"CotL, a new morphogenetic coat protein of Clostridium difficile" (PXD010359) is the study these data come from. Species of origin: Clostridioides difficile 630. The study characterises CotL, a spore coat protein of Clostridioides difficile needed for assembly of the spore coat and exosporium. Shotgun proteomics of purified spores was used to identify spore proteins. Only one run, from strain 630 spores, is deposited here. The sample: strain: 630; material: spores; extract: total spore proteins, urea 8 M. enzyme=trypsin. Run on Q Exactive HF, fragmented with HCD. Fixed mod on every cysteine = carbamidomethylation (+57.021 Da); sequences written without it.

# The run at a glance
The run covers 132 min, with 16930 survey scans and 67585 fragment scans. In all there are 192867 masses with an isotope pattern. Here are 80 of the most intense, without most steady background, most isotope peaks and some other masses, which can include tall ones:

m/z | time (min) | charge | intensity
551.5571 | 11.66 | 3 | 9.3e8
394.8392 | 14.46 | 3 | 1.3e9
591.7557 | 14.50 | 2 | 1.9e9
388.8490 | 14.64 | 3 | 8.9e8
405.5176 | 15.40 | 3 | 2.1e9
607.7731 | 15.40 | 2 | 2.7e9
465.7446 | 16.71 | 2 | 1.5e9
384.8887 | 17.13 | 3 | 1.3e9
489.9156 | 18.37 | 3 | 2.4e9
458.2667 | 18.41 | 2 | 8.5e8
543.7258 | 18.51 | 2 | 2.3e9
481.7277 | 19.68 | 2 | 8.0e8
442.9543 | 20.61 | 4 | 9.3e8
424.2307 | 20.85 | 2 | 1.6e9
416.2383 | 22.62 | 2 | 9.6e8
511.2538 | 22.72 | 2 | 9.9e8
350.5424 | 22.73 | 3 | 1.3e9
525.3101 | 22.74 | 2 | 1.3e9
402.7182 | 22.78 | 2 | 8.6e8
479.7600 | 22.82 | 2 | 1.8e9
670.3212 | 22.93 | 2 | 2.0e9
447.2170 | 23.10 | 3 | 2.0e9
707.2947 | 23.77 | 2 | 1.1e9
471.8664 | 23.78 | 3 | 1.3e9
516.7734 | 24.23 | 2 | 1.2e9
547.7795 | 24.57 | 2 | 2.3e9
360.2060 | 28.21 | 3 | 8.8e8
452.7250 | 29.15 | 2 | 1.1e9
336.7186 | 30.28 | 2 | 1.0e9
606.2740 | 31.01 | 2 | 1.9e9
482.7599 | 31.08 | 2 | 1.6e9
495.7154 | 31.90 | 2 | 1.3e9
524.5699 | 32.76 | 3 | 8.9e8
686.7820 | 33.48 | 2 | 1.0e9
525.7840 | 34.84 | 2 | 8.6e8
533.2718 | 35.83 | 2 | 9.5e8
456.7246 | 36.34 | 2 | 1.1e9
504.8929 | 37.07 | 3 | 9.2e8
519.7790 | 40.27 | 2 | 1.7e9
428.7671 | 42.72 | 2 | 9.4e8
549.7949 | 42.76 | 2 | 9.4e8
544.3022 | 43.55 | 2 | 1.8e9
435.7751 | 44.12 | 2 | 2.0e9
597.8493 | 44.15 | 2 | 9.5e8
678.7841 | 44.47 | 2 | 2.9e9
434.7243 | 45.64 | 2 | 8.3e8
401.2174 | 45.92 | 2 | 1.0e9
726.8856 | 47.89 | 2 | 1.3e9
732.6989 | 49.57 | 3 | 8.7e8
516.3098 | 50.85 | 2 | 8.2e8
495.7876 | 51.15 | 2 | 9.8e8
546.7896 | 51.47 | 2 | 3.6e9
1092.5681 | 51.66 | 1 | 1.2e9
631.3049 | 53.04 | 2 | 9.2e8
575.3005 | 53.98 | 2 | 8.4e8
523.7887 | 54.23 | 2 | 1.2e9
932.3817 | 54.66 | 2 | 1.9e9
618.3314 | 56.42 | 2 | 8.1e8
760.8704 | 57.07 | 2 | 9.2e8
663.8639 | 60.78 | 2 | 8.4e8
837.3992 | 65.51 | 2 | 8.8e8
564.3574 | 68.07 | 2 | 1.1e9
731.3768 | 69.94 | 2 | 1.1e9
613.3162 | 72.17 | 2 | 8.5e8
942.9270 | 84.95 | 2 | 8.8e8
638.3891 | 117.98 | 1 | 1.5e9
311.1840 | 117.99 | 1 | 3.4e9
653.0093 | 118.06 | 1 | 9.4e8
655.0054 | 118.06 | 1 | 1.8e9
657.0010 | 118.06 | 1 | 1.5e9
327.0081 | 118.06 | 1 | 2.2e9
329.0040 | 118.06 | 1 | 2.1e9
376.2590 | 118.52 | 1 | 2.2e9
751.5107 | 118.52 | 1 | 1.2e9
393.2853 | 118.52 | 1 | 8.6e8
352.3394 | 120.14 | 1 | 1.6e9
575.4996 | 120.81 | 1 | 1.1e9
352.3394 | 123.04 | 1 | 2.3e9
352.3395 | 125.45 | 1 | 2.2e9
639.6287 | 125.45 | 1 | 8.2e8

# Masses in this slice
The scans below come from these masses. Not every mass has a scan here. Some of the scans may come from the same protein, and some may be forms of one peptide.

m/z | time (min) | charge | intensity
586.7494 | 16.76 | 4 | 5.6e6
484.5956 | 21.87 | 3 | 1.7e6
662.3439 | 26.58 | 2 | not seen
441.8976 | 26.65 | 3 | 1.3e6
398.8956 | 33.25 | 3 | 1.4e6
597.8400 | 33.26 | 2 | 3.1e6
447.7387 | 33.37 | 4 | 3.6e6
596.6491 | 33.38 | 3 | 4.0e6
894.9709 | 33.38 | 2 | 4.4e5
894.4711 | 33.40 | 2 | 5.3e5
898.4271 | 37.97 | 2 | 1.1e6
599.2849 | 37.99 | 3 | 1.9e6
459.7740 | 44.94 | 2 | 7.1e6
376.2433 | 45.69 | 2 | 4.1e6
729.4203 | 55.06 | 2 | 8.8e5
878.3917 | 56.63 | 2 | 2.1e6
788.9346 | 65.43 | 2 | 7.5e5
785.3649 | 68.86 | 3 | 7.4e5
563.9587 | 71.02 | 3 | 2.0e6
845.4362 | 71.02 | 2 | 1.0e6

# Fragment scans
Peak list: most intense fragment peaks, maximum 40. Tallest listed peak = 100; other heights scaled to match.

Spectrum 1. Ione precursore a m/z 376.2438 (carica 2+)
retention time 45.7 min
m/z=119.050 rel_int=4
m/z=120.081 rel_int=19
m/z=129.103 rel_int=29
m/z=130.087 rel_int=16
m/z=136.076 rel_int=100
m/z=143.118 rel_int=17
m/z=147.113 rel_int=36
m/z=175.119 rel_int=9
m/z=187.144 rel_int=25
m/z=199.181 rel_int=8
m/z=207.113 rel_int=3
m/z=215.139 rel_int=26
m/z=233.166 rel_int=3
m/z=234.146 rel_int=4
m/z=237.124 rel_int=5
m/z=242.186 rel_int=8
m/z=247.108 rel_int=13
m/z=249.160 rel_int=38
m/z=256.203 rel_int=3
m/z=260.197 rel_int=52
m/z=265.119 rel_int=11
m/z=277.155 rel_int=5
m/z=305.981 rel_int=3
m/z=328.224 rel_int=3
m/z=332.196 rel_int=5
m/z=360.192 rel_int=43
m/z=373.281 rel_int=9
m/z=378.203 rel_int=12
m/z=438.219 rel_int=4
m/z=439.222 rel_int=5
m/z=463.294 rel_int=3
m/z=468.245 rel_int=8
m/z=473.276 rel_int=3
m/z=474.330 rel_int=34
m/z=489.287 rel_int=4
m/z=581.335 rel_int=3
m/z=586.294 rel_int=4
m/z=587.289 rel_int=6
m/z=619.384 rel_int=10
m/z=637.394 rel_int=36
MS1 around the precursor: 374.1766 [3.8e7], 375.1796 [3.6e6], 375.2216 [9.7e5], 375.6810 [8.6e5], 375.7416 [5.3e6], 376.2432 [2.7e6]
Candidate: unknown

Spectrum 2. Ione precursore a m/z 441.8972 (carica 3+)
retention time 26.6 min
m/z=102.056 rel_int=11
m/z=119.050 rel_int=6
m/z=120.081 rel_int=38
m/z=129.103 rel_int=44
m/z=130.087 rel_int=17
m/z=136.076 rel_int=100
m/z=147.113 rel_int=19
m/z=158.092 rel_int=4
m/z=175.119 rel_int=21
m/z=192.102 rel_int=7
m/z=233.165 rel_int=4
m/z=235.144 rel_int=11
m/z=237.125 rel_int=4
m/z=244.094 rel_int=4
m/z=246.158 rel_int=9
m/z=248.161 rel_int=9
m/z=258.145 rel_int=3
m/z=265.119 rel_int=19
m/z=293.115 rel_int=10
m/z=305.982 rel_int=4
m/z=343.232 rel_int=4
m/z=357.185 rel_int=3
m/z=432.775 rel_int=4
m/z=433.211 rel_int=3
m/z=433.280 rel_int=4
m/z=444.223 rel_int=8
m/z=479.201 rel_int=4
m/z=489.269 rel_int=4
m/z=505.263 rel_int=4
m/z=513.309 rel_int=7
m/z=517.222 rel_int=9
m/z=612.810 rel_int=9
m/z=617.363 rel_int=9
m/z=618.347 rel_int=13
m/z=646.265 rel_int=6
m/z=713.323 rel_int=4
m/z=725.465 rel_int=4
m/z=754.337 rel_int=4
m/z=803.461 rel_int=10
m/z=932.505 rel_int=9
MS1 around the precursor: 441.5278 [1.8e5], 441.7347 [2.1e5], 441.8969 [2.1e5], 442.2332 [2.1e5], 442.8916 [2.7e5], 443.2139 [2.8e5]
Candidate: VYEESVKDNLK, high, 99%
Protein: Ketol-acid reductoisomerase (NADP(+)) (ilvC, Q18C83)
Fragment assignments:
- E immonium, 102.06
- y1-H2O, 129.10
- y1-NH3, 130.09
- Y immonium, 136.08
- y1, 147.11
- a2, 235.14
- internal-YE-CO, 265.12
- internal-YE, 293.12
- y4, 489.27
- y10²⁺, 612.81
- y5, 617.36
- y7, 803.46
- y8, 932.51

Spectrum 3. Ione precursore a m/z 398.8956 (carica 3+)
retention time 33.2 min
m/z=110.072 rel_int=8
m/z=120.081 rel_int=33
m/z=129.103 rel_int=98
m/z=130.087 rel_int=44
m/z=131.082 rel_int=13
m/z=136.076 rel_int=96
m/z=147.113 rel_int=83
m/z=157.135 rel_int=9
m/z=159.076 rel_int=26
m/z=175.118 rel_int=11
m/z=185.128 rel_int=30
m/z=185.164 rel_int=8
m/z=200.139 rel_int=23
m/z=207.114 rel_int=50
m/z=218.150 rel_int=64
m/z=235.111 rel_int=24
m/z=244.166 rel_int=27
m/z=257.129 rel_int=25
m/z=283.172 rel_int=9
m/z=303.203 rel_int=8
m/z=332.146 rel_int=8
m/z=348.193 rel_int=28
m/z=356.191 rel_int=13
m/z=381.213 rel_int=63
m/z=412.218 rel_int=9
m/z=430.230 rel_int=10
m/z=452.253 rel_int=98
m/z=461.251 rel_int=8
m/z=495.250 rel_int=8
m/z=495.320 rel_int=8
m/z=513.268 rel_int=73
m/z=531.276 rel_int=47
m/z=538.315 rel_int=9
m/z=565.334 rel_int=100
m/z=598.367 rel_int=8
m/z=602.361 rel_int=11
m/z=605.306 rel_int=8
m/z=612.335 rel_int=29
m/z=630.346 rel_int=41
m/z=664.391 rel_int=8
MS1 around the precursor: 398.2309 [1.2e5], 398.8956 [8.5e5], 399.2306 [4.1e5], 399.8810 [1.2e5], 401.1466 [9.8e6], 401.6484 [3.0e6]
Candidate: KATETVLAYAK, high, 99%
Protein: Ketol-acid reductoisomerase (NADP(+)) (ilvC, Q18C83)
Fragment assignments:
- y1-H2O, 129.10
- y1-NH3, 130.09
- Y immonium, 136.08
- y1, 147.11
- internal-LA-CO, 157.14
- internal-LA, 185.13
- b2, 200.14
- y2, 218.15
- y5²⁺, 283.17
- internal-TET, 332.15
- internal-LAY, 348.19
- y3, 381.21
- b4-H2O, 412.22
- b4, 430.23
- y4, 452.25
- b5-H2O, 513.27
- b5, 531.28
- y5, 565.33
- b6-H2O, 612.34
- b6, 630.35

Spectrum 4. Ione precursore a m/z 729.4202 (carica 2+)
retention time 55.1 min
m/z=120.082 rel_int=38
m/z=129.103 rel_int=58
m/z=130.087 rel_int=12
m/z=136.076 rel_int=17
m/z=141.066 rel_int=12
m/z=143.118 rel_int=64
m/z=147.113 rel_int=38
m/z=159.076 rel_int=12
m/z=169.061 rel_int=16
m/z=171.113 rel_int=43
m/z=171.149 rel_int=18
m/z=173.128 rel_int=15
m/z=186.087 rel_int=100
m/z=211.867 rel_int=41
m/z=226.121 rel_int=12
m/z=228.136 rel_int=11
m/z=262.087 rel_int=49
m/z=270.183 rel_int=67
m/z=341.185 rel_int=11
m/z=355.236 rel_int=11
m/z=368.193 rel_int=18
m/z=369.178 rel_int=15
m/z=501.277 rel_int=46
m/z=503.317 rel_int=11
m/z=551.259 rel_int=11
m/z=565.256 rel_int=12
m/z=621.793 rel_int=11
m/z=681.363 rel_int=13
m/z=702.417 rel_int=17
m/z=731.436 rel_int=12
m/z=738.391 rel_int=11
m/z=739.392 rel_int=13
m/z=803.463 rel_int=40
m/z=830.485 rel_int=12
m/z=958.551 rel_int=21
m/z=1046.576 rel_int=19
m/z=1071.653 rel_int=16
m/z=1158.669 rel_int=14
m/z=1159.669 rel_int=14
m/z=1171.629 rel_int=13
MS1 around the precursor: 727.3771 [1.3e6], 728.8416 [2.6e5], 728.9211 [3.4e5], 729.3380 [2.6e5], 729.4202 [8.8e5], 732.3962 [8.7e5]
Candidate: ANLSIQVVEEVKK via the M+1 peak, high, 99%
Protein: Sporulation initiation inhibitor protein Soj (soj, Q181S6)
Fragment assignments:
- y1-H2O, 129.10
- y1-NH3, 130.09
- y1, 147.11
- b2-NH3, 169.06
- b2, 186.09
- b4-H2O, 368.19
- b4-NH3, 369.18
- y4, 503.32
- y6, 731.44
- y7, 830.49
- y8, 958.55
- y9, 1071.65
- y10, 1158.67
- y10+i, 1159.67

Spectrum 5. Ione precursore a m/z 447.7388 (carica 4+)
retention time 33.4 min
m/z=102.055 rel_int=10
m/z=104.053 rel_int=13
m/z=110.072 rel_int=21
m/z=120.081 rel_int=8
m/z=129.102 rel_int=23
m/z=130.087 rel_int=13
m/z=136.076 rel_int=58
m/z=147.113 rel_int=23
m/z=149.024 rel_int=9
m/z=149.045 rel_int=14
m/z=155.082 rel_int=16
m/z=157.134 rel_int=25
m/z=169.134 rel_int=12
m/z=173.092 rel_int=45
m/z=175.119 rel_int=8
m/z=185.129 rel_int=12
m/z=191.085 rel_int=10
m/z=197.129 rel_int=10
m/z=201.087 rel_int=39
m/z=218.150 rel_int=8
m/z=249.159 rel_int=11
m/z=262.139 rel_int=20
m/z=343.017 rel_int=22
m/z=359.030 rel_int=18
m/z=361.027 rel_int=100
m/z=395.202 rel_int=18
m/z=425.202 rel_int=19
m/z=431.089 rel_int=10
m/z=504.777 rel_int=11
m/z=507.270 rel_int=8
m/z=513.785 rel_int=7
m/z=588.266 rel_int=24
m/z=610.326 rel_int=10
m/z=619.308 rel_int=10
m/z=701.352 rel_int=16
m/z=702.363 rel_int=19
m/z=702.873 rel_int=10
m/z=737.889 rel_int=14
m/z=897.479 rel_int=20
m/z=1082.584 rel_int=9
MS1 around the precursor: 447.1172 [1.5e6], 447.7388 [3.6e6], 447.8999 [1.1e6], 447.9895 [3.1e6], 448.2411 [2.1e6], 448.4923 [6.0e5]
Candidate: LAEAPSHGKPVIYYDK, high, 99%
Protein: Sporulation initiation inhibitor protein Soj (soj, Q181S6)
Fragment assignments:
- E immonium, 102.06
- H immonium, 110.07
- y1-H2O, 129.10
- y1-NH3, 130.09
- Y immonium, 136.08
- y1, 147.11
- a2, 157.13
- internal-PV-CO, 169.13
- internal-AE-CO, 173.09
- b2, 185.13
- internal-PV, 197.13
- internal-AE, 201.09
- y2, 262.14
- y3, 425.20
- y8-NH3²⁺, 504.78
- internal-PSHGK, 507.27
- y4, 588.27
- y10²⁺, 610.33
- y5, 701.35
- y12²⁺, 702.36
- y13²⁺, 737.89
- y7, 897.48
- y9, 1082.58

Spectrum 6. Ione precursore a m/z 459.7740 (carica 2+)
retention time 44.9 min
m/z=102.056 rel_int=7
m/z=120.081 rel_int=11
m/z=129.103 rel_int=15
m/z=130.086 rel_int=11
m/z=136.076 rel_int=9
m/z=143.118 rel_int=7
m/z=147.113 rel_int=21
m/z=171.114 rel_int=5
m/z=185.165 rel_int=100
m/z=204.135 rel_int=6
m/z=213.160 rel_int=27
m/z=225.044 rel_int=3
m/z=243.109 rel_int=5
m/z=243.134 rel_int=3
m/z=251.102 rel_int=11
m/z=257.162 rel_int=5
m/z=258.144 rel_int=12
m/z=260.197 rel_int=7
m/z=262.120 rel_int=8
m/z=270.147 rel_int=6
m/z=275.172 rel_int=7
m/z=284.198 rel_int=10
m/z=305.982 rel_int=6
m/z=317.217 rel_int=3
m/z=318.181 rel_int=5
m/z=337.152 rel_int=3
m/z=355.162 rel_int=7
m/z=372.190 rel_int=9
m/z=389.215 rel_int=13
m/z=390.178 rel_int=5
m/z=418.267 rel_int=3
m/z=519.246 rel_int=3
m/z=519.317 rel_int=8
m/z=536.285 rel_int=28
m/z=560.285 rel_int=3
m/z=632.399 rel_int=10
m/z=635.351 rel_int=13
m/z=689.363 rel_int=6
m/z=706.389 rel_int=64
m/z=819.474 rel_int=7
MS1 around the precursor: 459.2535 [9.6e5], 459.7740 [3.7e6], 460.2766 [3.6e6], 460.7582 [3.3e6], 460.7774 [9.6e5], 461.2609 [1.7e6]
Candidate: VIAVFNQK, high, 99%
Protein: Sporulation initiation inhibitor protein Soj (soj, Q181S6)
Fragment assignments:
- F immonium, 120.08
- y1-H2O, 129.10
- y1-NH3, 130.09
- internal-AV-CO, 143.12
- y1, 147.11
- internal-AV, 171.11
- a2, 185.17
- b2, 213.16
- internal-NQ, 243.11
- y2-H2O, 257.16
- y2-NH3, 258.14
- internal-FN, 262.12
- y2, 275.17
- b3, 284.20
- y5²⁺, 318.18
- y3-NH3, 372.19
- y3, 389.22
- internal-FNQ, 390.18
- y4, 536.29
- y5, 635.35
- y6-NH3, 689.36
- y6, 706.39
- y7, 819.47

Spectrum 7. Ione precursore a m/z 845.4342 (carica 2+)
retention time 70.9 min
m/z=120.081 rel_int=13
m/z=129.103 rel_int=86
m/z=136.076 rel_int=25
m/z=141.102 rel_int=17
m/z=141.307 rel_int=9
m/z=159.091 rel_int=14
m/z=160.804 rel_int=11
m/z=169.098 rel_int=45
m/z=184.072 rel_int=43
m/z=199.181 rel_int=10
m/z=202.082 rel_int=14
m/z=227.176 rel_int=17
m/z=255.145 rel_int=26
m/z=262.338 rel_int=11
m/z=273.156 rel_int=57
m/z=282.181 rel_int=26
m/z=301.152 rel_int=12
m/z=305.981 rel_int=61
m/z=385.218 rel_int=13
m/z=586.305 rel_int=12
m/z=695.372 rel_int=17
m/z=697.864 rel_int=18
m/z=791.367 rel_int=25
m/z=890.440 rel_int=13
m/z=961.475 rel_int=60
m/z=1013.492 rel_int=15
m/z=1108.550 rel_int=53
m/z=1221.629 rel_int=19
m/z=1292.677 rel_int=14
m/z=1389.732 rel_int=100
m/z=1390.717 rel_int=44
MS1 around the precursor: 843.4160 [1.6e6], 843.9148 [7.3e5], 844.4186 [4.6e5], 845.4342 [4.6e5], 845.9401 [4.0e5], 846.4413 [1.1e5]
Candidate: GSGVPALFAVYQDHTK, high, 99%
Protein: Ketol-acid reductoisomerase (NADP(+)) (ilvC, Q18C83)
Fragment assignments:
- F immonium, 120.08
- y1-H2O, 129.10
- Y immonium, 136.08
- internal-PA-CO, 141.10
- internal-PA, 169.10
- b3-H2O, 184.07
- b3, 202.08
- a4, 273.16
- internal-PAL, 282.18
- b4, 301.15
- y3, 385.22
- y12²⁺, 695.37
- y6, 791.37
- y7, 890.44
- y8, 961.48
- y9, 1108.55
- y10, 1221.63
- y11, 1292.68
- y12, 1389.73

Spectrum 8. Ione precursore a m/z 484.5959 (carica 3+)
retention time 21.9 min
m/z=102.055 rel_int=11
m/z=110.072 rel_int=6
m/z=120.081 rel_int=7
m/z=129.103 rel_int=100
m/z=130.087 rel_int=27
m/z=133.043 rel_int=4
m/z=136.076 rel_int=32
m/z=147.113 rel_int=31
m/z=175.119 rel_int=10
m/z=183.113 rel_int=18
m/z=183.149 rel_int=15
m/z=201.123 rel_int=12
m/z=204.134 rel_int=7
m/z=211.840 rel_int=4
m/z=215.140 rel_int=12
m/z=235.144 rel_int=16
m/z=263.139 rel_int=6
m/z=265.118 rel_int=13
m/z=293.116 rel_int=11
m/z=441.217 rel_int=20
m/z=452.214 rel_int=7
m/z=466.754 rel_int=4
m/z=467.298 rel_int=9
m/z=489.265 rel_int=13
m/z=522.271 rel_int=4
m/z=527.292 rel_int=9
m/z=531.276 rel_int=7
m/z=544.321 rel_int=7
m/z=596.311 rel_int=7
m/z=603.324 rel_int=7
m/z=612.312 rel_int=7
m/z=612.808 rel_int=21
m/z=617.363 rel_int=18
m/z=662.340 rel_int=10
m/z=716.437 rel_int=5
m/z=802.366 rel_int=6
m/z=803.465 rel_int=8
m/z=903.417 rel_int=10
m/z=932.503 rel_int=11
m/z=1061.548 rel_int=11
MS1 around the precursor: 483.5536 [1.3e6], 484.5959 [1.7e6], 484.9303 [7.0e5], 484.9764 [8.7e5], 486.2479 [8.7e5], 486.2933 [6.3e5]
Compared with scan 2, this peptide measures about 128.10 Da heavier. Recurring here: scan 2's y1, y4, y5, y7, y8 and y10²⁺.
Candidate: KVYEESVKDNLK, high, 99%
Protein: Ketol-acid reductoisomerase (NADP(+)) (ilvC, Q18C83)
Fragment assignments:
- E immonium, 102.06
- y1-H2O, 129.10
- y1-NH3, 130.09
- Y immonium, 136.08
- y1, 147.11
- y8²⁺, 466.75
- y4, 489.27
- y9-H2O²⁺, 522.27
- y9²⁺, 531.28
- y10²⁺, 612.81
- y5, 617.36
- y11²⁺, 662.34
- y6, 716.44
- y7, 803.47
- y8, 932.50
- y9, 1061.55

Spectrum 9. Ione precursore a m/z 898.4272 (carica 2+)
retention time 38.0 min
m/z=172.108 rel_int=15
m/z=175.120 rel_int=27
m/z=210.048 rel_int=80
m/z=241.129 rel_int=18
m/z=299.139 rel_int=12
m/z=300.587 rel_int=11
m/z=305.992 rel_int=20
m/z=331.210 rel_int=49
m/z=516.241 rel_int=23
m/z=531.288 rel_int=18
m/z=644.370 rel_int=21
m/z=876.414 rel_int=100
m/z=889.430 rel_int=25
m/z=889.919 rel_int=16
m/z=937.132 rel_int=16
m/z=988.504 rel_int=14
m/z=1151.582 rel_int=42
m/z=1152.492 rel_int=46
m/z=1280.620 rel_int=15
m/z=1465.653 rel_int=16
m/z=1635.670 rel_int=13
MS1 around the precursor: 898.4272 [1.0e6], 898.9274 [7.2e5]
Candidate: TREEEYNTEIAEVGR, high, 99%
Protein: Ketol-acid reductoisomerase (NADP(+)) (ilvC, Q18C83)
Fragment assignments:
- y1, 175.12
- b2-NH3, 241.13
- y3, 331.21
- b4, 516.24
- y5, 531.29
- y6, 644.37
- prec-H2O²⁺, 889.43
- prec-NH3²⁺, 889.92
- y9, 988.50
- y10, 1151.58
- b9, 1152.49
- y11, 1280.62
- b12, 1465.65

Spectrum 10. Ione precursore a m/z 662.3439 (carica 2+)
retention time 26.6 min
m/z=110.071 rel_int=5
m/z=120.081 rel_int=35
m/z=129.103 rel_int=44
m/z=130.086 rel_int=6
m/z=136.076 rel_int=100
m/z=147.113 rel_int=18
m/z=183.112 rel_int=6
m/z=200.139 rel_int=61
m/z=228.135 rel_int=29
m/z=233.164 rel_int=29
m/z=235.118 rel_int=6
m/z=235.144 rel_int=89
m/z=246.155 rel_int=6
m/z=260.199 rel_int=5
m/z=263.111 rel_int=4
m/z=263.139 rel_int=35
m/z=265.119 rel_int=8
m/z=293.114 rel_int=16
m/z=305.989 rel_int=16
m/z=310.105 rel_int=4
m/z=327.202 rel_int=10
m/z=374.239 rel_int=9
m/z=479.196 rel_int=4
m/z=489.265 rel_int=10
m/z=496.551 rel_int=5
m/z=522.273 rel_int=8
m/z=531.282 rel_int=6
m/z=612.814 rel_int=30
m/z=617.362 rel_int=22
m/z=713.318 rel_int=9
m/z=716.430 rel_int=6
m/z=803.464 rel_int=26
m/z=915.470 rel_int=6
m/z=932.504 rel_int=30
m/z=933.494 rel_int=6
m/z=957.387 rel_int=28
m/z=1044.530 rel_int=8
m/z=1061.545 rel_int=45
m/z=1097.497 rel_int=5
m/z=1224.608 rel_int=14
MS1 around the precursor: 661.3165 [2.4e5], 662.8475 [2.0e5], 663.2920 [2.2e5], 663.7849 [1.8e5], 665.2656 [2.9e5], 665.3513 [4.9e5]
The same neutral mass as scan 2, in a different charge state and at about the same time. The peaks in common include that scan's y1, y4, y5, y7, y8 and y10²⁺.
Candidate: VYEESVKDNLK, high, 99%
Protein: Ketol-acid reductoisomerase (NADP(+)) (ilvC, Q18C83)
Fragment assignments:
- y1-H2O, 129.10
- y1-NH3, 130.09
- Y immonium, 136.08
- y1, 147.11
- internal-NL-CO, 200.14
- internal-NL, 228.14
- a2, 235.14
- y2, 260.20
- b2, 263.14
- internal-YE-CO, 265.12
- internal-YE, 293.11
- y3, 374.24
- y4, 489.27
- y9-H2O²⁺, 522.27
- y9²⁺, 531.28
- y10²⁺, 612.81
- y5, 617.36
- y6, 716.43
- y7, 803.46
- y8-NH3, 915.47
- y8, 932.50
- y9-NH3, 1044.53
- y9, 1061.55
- y10, 1224.61

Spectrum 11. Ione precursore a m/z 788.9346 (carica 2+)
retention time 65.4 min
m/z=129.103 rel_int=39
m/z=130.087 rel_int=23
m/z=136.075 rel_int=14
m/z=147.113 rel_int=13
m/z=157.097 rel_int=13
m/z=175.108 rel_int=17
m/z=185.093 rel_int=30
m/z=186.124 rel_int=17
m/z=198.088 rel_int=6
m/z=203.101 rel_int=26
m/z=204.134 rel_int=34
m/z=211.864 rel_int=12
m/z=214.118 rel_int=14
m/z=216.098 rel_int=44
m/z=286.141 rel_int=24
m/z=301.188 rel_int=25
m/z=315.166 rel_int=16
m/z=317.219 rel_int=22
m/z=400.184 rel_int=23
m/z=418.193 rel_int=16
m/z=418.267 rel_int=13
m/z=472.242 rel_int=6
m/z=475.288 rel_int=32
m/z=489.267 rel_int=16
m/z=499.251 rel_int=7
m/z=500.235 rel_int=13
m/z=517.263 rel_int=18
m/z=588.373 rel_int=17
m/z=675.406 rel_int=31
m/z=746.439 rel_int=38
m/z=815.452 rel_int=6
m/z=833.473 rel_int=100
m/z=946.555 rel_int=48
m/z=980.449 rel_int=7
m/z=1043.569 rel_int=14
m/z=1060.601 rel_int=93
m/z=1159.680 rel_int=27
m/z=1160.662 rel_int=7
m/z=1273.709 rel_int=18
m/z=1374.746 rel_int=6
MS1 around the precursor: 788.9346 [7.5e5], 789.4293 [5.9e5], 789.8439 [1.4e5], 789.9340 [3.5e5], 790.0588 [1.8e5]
Candidate: TTTNVNLSASLGTLGK, fairly high, 90%
Protein: Sporulation initiation inhibitor protein Soj (soj, Q181S6)
Fragment assignments:
- y1-H2O, 129.10
- y1-NH3, 130.09
- y1, 147.11
- a2, 175.11
- b2-H2O, 185.09
- y2-H2O, 186.12
- internal-TN-H2O, 198.09
- b2, 203.10
- y2, 204.13
- internal-NV, 214.12
- internal-TN, 216.10
- b3-H2O, 286.14
- internal-TNV, 315.17
- y3, 317.22
- b4-H2O, 400.18
- b4, 418.19
- y4, 418.27
- y5, 475.29
- a5, 489.27
- b5-H2O, 499.25
- b5-NH3, 500.24
- b5, 517.26
- y6, 588.37
- y7, 675.41
- y8, 746.44
- y9-H2O, 815.45
- y9, 833.47
- y10, 946.56
- y11-NH3, 1043.57
- y11, 1060.60
- y12, 1159.68
- y13, 1273.71
- y14, 1374.75

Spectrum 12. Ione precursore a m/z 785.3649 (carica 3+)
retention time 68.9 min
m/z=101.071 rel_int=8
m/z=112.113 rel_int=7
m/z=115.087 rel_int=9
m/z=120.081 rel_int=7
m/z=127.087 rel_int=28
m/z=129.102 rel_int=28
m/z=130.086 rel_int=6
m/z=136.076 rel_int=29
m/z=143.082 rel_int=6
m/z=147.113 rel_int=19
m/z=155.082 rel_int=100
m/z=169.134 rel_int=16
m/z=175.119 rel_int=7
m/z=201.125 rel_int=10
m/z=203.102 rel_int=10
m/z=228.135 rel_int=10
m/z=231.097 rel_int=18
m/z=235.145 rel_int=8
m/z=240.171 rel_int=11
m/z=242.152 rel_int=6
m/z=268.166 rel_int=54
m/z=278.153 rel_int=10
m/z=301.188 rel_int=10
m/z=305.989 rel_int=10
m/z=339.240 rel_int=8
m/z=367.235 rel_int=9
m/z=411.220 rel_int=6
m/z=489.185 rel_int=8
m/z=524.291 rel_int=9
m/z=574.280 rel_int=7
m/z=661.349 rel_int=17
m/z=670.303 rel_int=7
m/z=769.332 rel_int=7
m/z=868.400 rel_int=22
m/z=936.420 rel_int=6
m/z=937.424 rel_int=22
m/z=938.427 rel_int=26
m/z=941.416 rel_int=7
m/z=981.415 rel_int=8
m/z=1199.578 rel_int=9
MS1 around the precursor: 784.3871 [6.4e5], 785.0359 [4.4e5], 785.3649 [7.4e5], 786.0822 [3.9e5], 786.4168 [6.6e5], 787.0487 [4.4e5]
Candidate: no reliable match

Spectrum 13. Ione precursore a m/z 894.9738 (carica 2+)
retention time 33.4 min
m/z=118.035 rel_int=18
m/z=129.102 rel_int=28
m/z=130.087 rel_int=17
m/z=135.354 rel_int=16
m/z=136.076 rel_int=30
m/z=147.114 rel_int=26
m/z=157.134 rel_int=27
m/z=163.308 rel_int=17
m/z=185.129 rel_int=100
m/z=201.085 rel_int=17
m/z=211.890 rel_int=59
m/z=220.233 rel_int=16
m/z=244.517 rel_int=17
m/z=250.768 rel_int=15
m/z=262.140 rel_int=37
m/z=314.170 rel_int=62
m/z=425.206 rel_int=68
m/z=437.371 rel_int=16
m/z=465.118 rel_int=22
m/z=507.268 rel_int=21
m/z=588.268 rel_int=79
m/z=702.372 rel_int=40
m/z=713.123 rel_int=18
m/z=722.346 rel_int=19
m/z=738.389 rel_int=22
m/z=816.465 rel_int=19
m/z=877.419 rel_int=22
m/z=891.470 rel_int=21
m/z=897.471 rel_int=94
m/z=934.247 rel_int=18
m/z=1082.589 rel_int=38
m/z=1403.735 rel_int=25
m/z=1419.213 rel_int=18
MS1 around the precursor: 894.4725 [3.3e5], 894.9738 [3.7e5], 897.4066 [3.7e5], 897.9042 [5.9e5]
Candidate: LAEAPSHGKPVIYYDK via the M+1 peak, high, 99%
Protein: Sporulation initiation inhibitor protein Soj (soj, Q181S6)
Fragment assignments:
- y1-H2O, 129.10
- y1-NH3, 130.09
- Y immonium, 136.08
- y1, 147.11
- a2, 157.13
- b2, 185.13
- internal-AE, 201.09
- y2, 262.14
- b3, 314.17
- y3, 425.21
- internal-PSHGK, 507.27
- y4, 588.27
- y12²⁺, 702.37
- b9, 891.47
- y7, 897.47
- y9, 1082.59
- y12, 1403.74

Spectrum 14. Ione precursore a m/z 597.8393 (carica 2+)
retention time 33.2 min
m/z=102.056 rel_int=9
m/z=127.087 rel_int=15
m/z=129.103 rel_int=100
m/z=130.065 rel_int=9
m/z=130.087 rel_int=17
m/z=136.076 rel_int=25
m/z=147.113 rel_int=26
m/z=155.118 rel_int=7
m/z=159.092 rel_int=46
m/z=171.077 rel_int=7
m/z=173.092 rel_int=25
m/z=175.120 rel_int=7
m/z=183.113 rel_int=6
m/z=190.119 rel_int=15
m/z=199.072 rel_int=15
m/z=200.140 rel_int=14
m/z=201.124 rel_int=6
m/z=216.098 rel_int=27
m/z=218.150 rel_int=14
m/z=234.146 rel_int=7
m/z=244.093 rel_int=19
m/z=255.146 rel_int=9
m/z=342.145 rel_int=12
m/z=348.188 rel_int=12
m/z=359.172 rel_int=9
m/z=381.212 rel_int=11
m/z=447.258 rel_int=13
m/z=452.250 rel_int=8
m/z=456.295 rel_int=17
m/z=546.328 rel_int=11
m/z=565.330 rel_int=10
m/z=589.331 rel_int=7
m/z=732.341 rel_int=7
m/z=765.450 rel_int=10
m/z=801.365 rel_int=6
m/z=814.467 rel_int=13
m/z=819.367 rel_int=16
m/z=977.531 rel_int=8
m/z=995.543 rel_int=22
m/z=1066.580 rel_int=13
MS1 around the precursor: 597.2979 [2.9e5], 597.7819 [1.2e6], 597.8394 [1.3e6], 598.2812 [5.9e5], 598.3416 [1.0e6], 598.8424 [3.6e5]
The same neutral mass as scan 3, at another charge and at about the same time. The peaks in common include that scan's b2, y1, y2, y3, y4 and y5.
Candidate: KATETVLAYAK, high, 99%
Protein: Ketol-acid reductoisomerase (NADP(+)) (ilvC, Q18C83)
Fragment assignments:
- E immonium, 102.06
- y1-H2O, 129.10
- y1-NH3, 130.09
- Y immonium, 136.08
- y1, 147.11
- b2-NH3, 183.11
- b2, 200.14
- y2-NH3, 201.12
- y2, 218.15
- y3, 381.21
- internal-VLAY, 447.26
- y4, 452.25
- y5, 565.33
- prec-NH3²⁺, 589.33
- y7, 765.45
- b8, 814.47
- b9, 977.53
- y9, 995.54
- y10, 1066.58

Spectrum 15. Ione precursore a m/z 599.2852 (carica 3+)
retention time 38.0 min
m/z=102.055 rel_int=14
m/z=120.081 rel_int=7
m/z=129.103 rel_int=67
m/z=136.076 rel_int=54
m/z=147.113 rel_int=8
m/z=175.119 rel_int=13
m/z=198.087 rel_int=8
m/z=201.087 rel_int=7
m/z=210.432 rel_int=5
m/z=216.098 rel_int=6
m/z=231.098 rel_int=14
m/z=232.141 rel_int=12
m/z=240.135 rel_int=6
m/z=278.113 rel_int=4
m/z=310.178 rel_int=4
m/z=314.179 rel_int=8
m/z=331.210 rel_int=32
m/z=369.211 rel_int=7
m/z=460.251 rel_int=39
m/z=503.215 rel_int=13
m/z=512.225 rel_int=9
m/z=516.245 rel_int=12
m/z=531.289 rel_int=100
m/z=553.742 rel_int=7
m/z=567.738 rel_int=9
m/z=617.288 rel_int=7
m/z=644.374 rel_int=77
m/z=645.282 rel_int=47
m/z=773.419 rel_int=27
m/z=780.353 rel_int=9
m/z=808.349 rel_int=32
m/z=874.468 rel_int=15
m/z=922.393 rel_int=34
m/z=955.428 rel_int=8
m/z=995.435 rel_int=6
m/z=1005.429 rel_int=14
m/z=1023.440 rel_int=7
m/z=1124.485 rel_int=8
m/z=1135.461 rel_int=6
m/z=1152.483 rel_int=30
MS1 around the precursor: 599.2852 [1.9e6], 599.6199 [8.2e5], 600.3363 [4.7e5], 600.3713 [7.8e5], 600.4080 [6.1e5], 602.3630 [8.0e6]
The same neutral mass as scan 9, at another charge and at about the same time. Shared peaks include that scan's b4, b9, y1, y3, y5 and y6.
Candidate: TREEEYNTEIAEVGR, high, 99%
Protein: Ketol-acid reductoisomerase (NADP(+)) (ilvC, Q18C83)
Fragment assignments:
- E immonium, 102.06
- Y immonium, 136.08
- y1, 175.12
- internal-NT-H2O, 198.09
- internal-AE, 201.09
- internal-NT, 216.10
- internal-TE, 231.10
- y2, 232.14
- internal-YN, 278.11
- y3-NH3, 314.18
- y3, 331.21
- y4, 460.25
- b8-H2O²⁺, 503.22
- b8²⁺, 512.23
- b4, 516.25
- y5, 531.29
- b9-H2O²⁺, 567.74
- a5, 617.29
- y6, 644.37
- b5, 645.28
- y7, 773.42
- a6, 780.35
- b6, 808.35
- y8, 874.47
- b7, 922.39
- b8-H2O, 1005.43
- b8, 1023.44
- a9, 1124.49
- b9-NH3, 1135.46
- b9, 1152.48

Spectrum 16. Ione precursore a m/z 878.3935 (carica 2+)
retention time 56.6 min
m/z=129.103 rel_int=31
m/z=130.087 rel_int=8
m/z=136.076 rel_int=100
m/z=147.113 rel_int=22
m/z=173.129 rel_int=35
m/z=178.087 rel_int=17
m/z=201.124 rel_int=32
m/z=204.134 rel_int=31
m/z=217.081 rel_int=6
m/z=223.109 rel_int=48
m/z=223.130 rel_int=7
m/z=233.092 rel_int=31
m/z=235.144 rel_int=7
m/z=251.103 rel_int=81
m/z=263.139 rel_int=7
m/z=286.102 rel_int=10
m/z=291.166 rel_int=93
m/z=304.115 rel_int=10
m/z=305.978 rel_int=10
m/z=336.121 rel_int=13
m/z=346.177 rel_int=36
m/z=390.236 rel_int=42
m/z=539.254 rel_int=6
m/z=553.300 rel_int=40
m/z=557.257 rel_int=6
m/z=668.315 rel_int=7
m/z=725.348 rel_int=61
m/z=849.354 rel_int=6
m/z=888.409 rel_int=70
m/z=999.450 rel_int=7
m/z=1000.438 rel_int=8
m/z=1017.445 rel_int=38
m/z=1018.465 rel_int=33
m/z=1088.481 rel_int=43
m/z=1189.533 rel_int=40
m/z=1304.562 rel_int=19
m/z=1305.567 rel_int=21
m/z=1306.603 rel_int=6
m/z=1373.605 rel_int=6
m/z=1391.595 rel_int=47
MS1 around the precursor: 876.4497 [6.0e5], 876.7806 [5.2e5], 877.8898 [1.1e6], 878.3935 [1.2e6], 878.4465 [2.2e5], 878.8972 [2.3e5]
Candidate: YSISDTAEYGDYVSGK via the M+1 peak, high, 99%
Protein: Ketol-acid reductoisomerase (NADP(+)) (ilvC, Q18C83)
Fragment assignments:
- y1-H2O, 129.10
- y1-NH3, 130.09
- Y immonium, 136.08
- y1, 147.11
- internal-SI-CO, 173.13
- internal-SI, 201.12
- y2, 204.13
- internal-DT, 217.08
- a2, 223.11
- b2-H2O, 233.09
- internal-YV-CO, 235.14
- b2, 251.10
- internal-YV, 263.14
- internal-SDT-H2O, 286.10
- y3, 291.17
- internal-SDT, 304.12
- internal-YGD, 336.12
- b3-H2O, 346.18
- y4, 390.24
- y5, 553.30
- y6, 668.32
- y7, 725.35
- b8-H2O, 849.35
- y8, 888.41
- y9-H2O, 999.45
- y9-NH3, 1000.44
- y9, 1017.45
- y10, 1088.48
- y11, 1189.53
- y12, 1304.56
- y12+i, 1305.57
- y13-H2O, 1373.61
- y13, 1391.60

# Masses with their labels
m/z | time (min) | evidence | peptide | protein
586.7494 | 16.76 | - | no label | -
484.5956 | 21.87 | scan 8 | KVYEESVKDNLK | ilvC
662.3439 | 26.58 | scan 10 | VYEESVKDNLK | ilvC
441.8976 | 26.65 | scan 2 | VYEESVKDNLK | ilvC
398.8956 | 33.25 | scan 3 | KATETVLAYAK | ilvC
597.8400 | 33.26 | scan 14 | KATETVLAYAK | ilvC
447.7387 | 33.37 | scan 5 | LAEAPSHGKPVIYYDK | soj
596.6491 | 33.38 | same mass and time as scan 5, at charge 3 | LAEAPSHGKPVIYYDK | soj
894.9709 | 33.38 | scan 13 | LAEAPSHGKPVIYYDK via the M+1 peak | soj
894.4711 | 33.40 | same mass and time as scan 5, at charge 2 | LAEAPSHGKPVIYYDK | soj
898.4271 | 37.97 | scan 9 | TREEEYNTEIAEVGR | ilvC
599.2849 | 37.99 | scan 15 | TREEEYNTEIAEVGR | ilvC
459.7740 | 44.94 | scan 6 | VIAVFNQK | soj
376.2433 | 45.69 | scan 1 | no label | -
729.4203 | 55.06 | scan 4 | ANLSIQVVEEVKK via the M+1 peak | soj
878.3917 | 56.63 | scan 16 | YSISDTAEYGDYVSGK via the M+1 peak | ilvC
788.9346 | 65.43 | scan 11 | TTTNVNLSASLGTLGK | soj
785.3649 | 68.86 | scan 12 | no label | -
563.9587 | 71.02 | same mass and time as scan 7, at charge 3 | GSGVPALFAVYQDHTK | ilvC
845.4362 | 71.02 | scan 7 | GSGVPALFAVYQDHTK | ilvC

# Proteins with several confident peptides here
- Scans 2, 3, 7, 8, 9, 10, 14, 15 and 16: 6 peptides of Ketol-acid reductoisomerase (NADP(+)) (ilvC, Q18C83). These scans cover residues 88-99, 144-170, 249-264 and 305-319 of its 329 residues.
- Scans 4, 5, 6, 11 and 13: 4 peptides of Sporulation initiation inhibitor protein Soj (soj, Q181S6). These scans cover residues 4-11, 17-32, 190-202 and 219-234 of its 257 residues.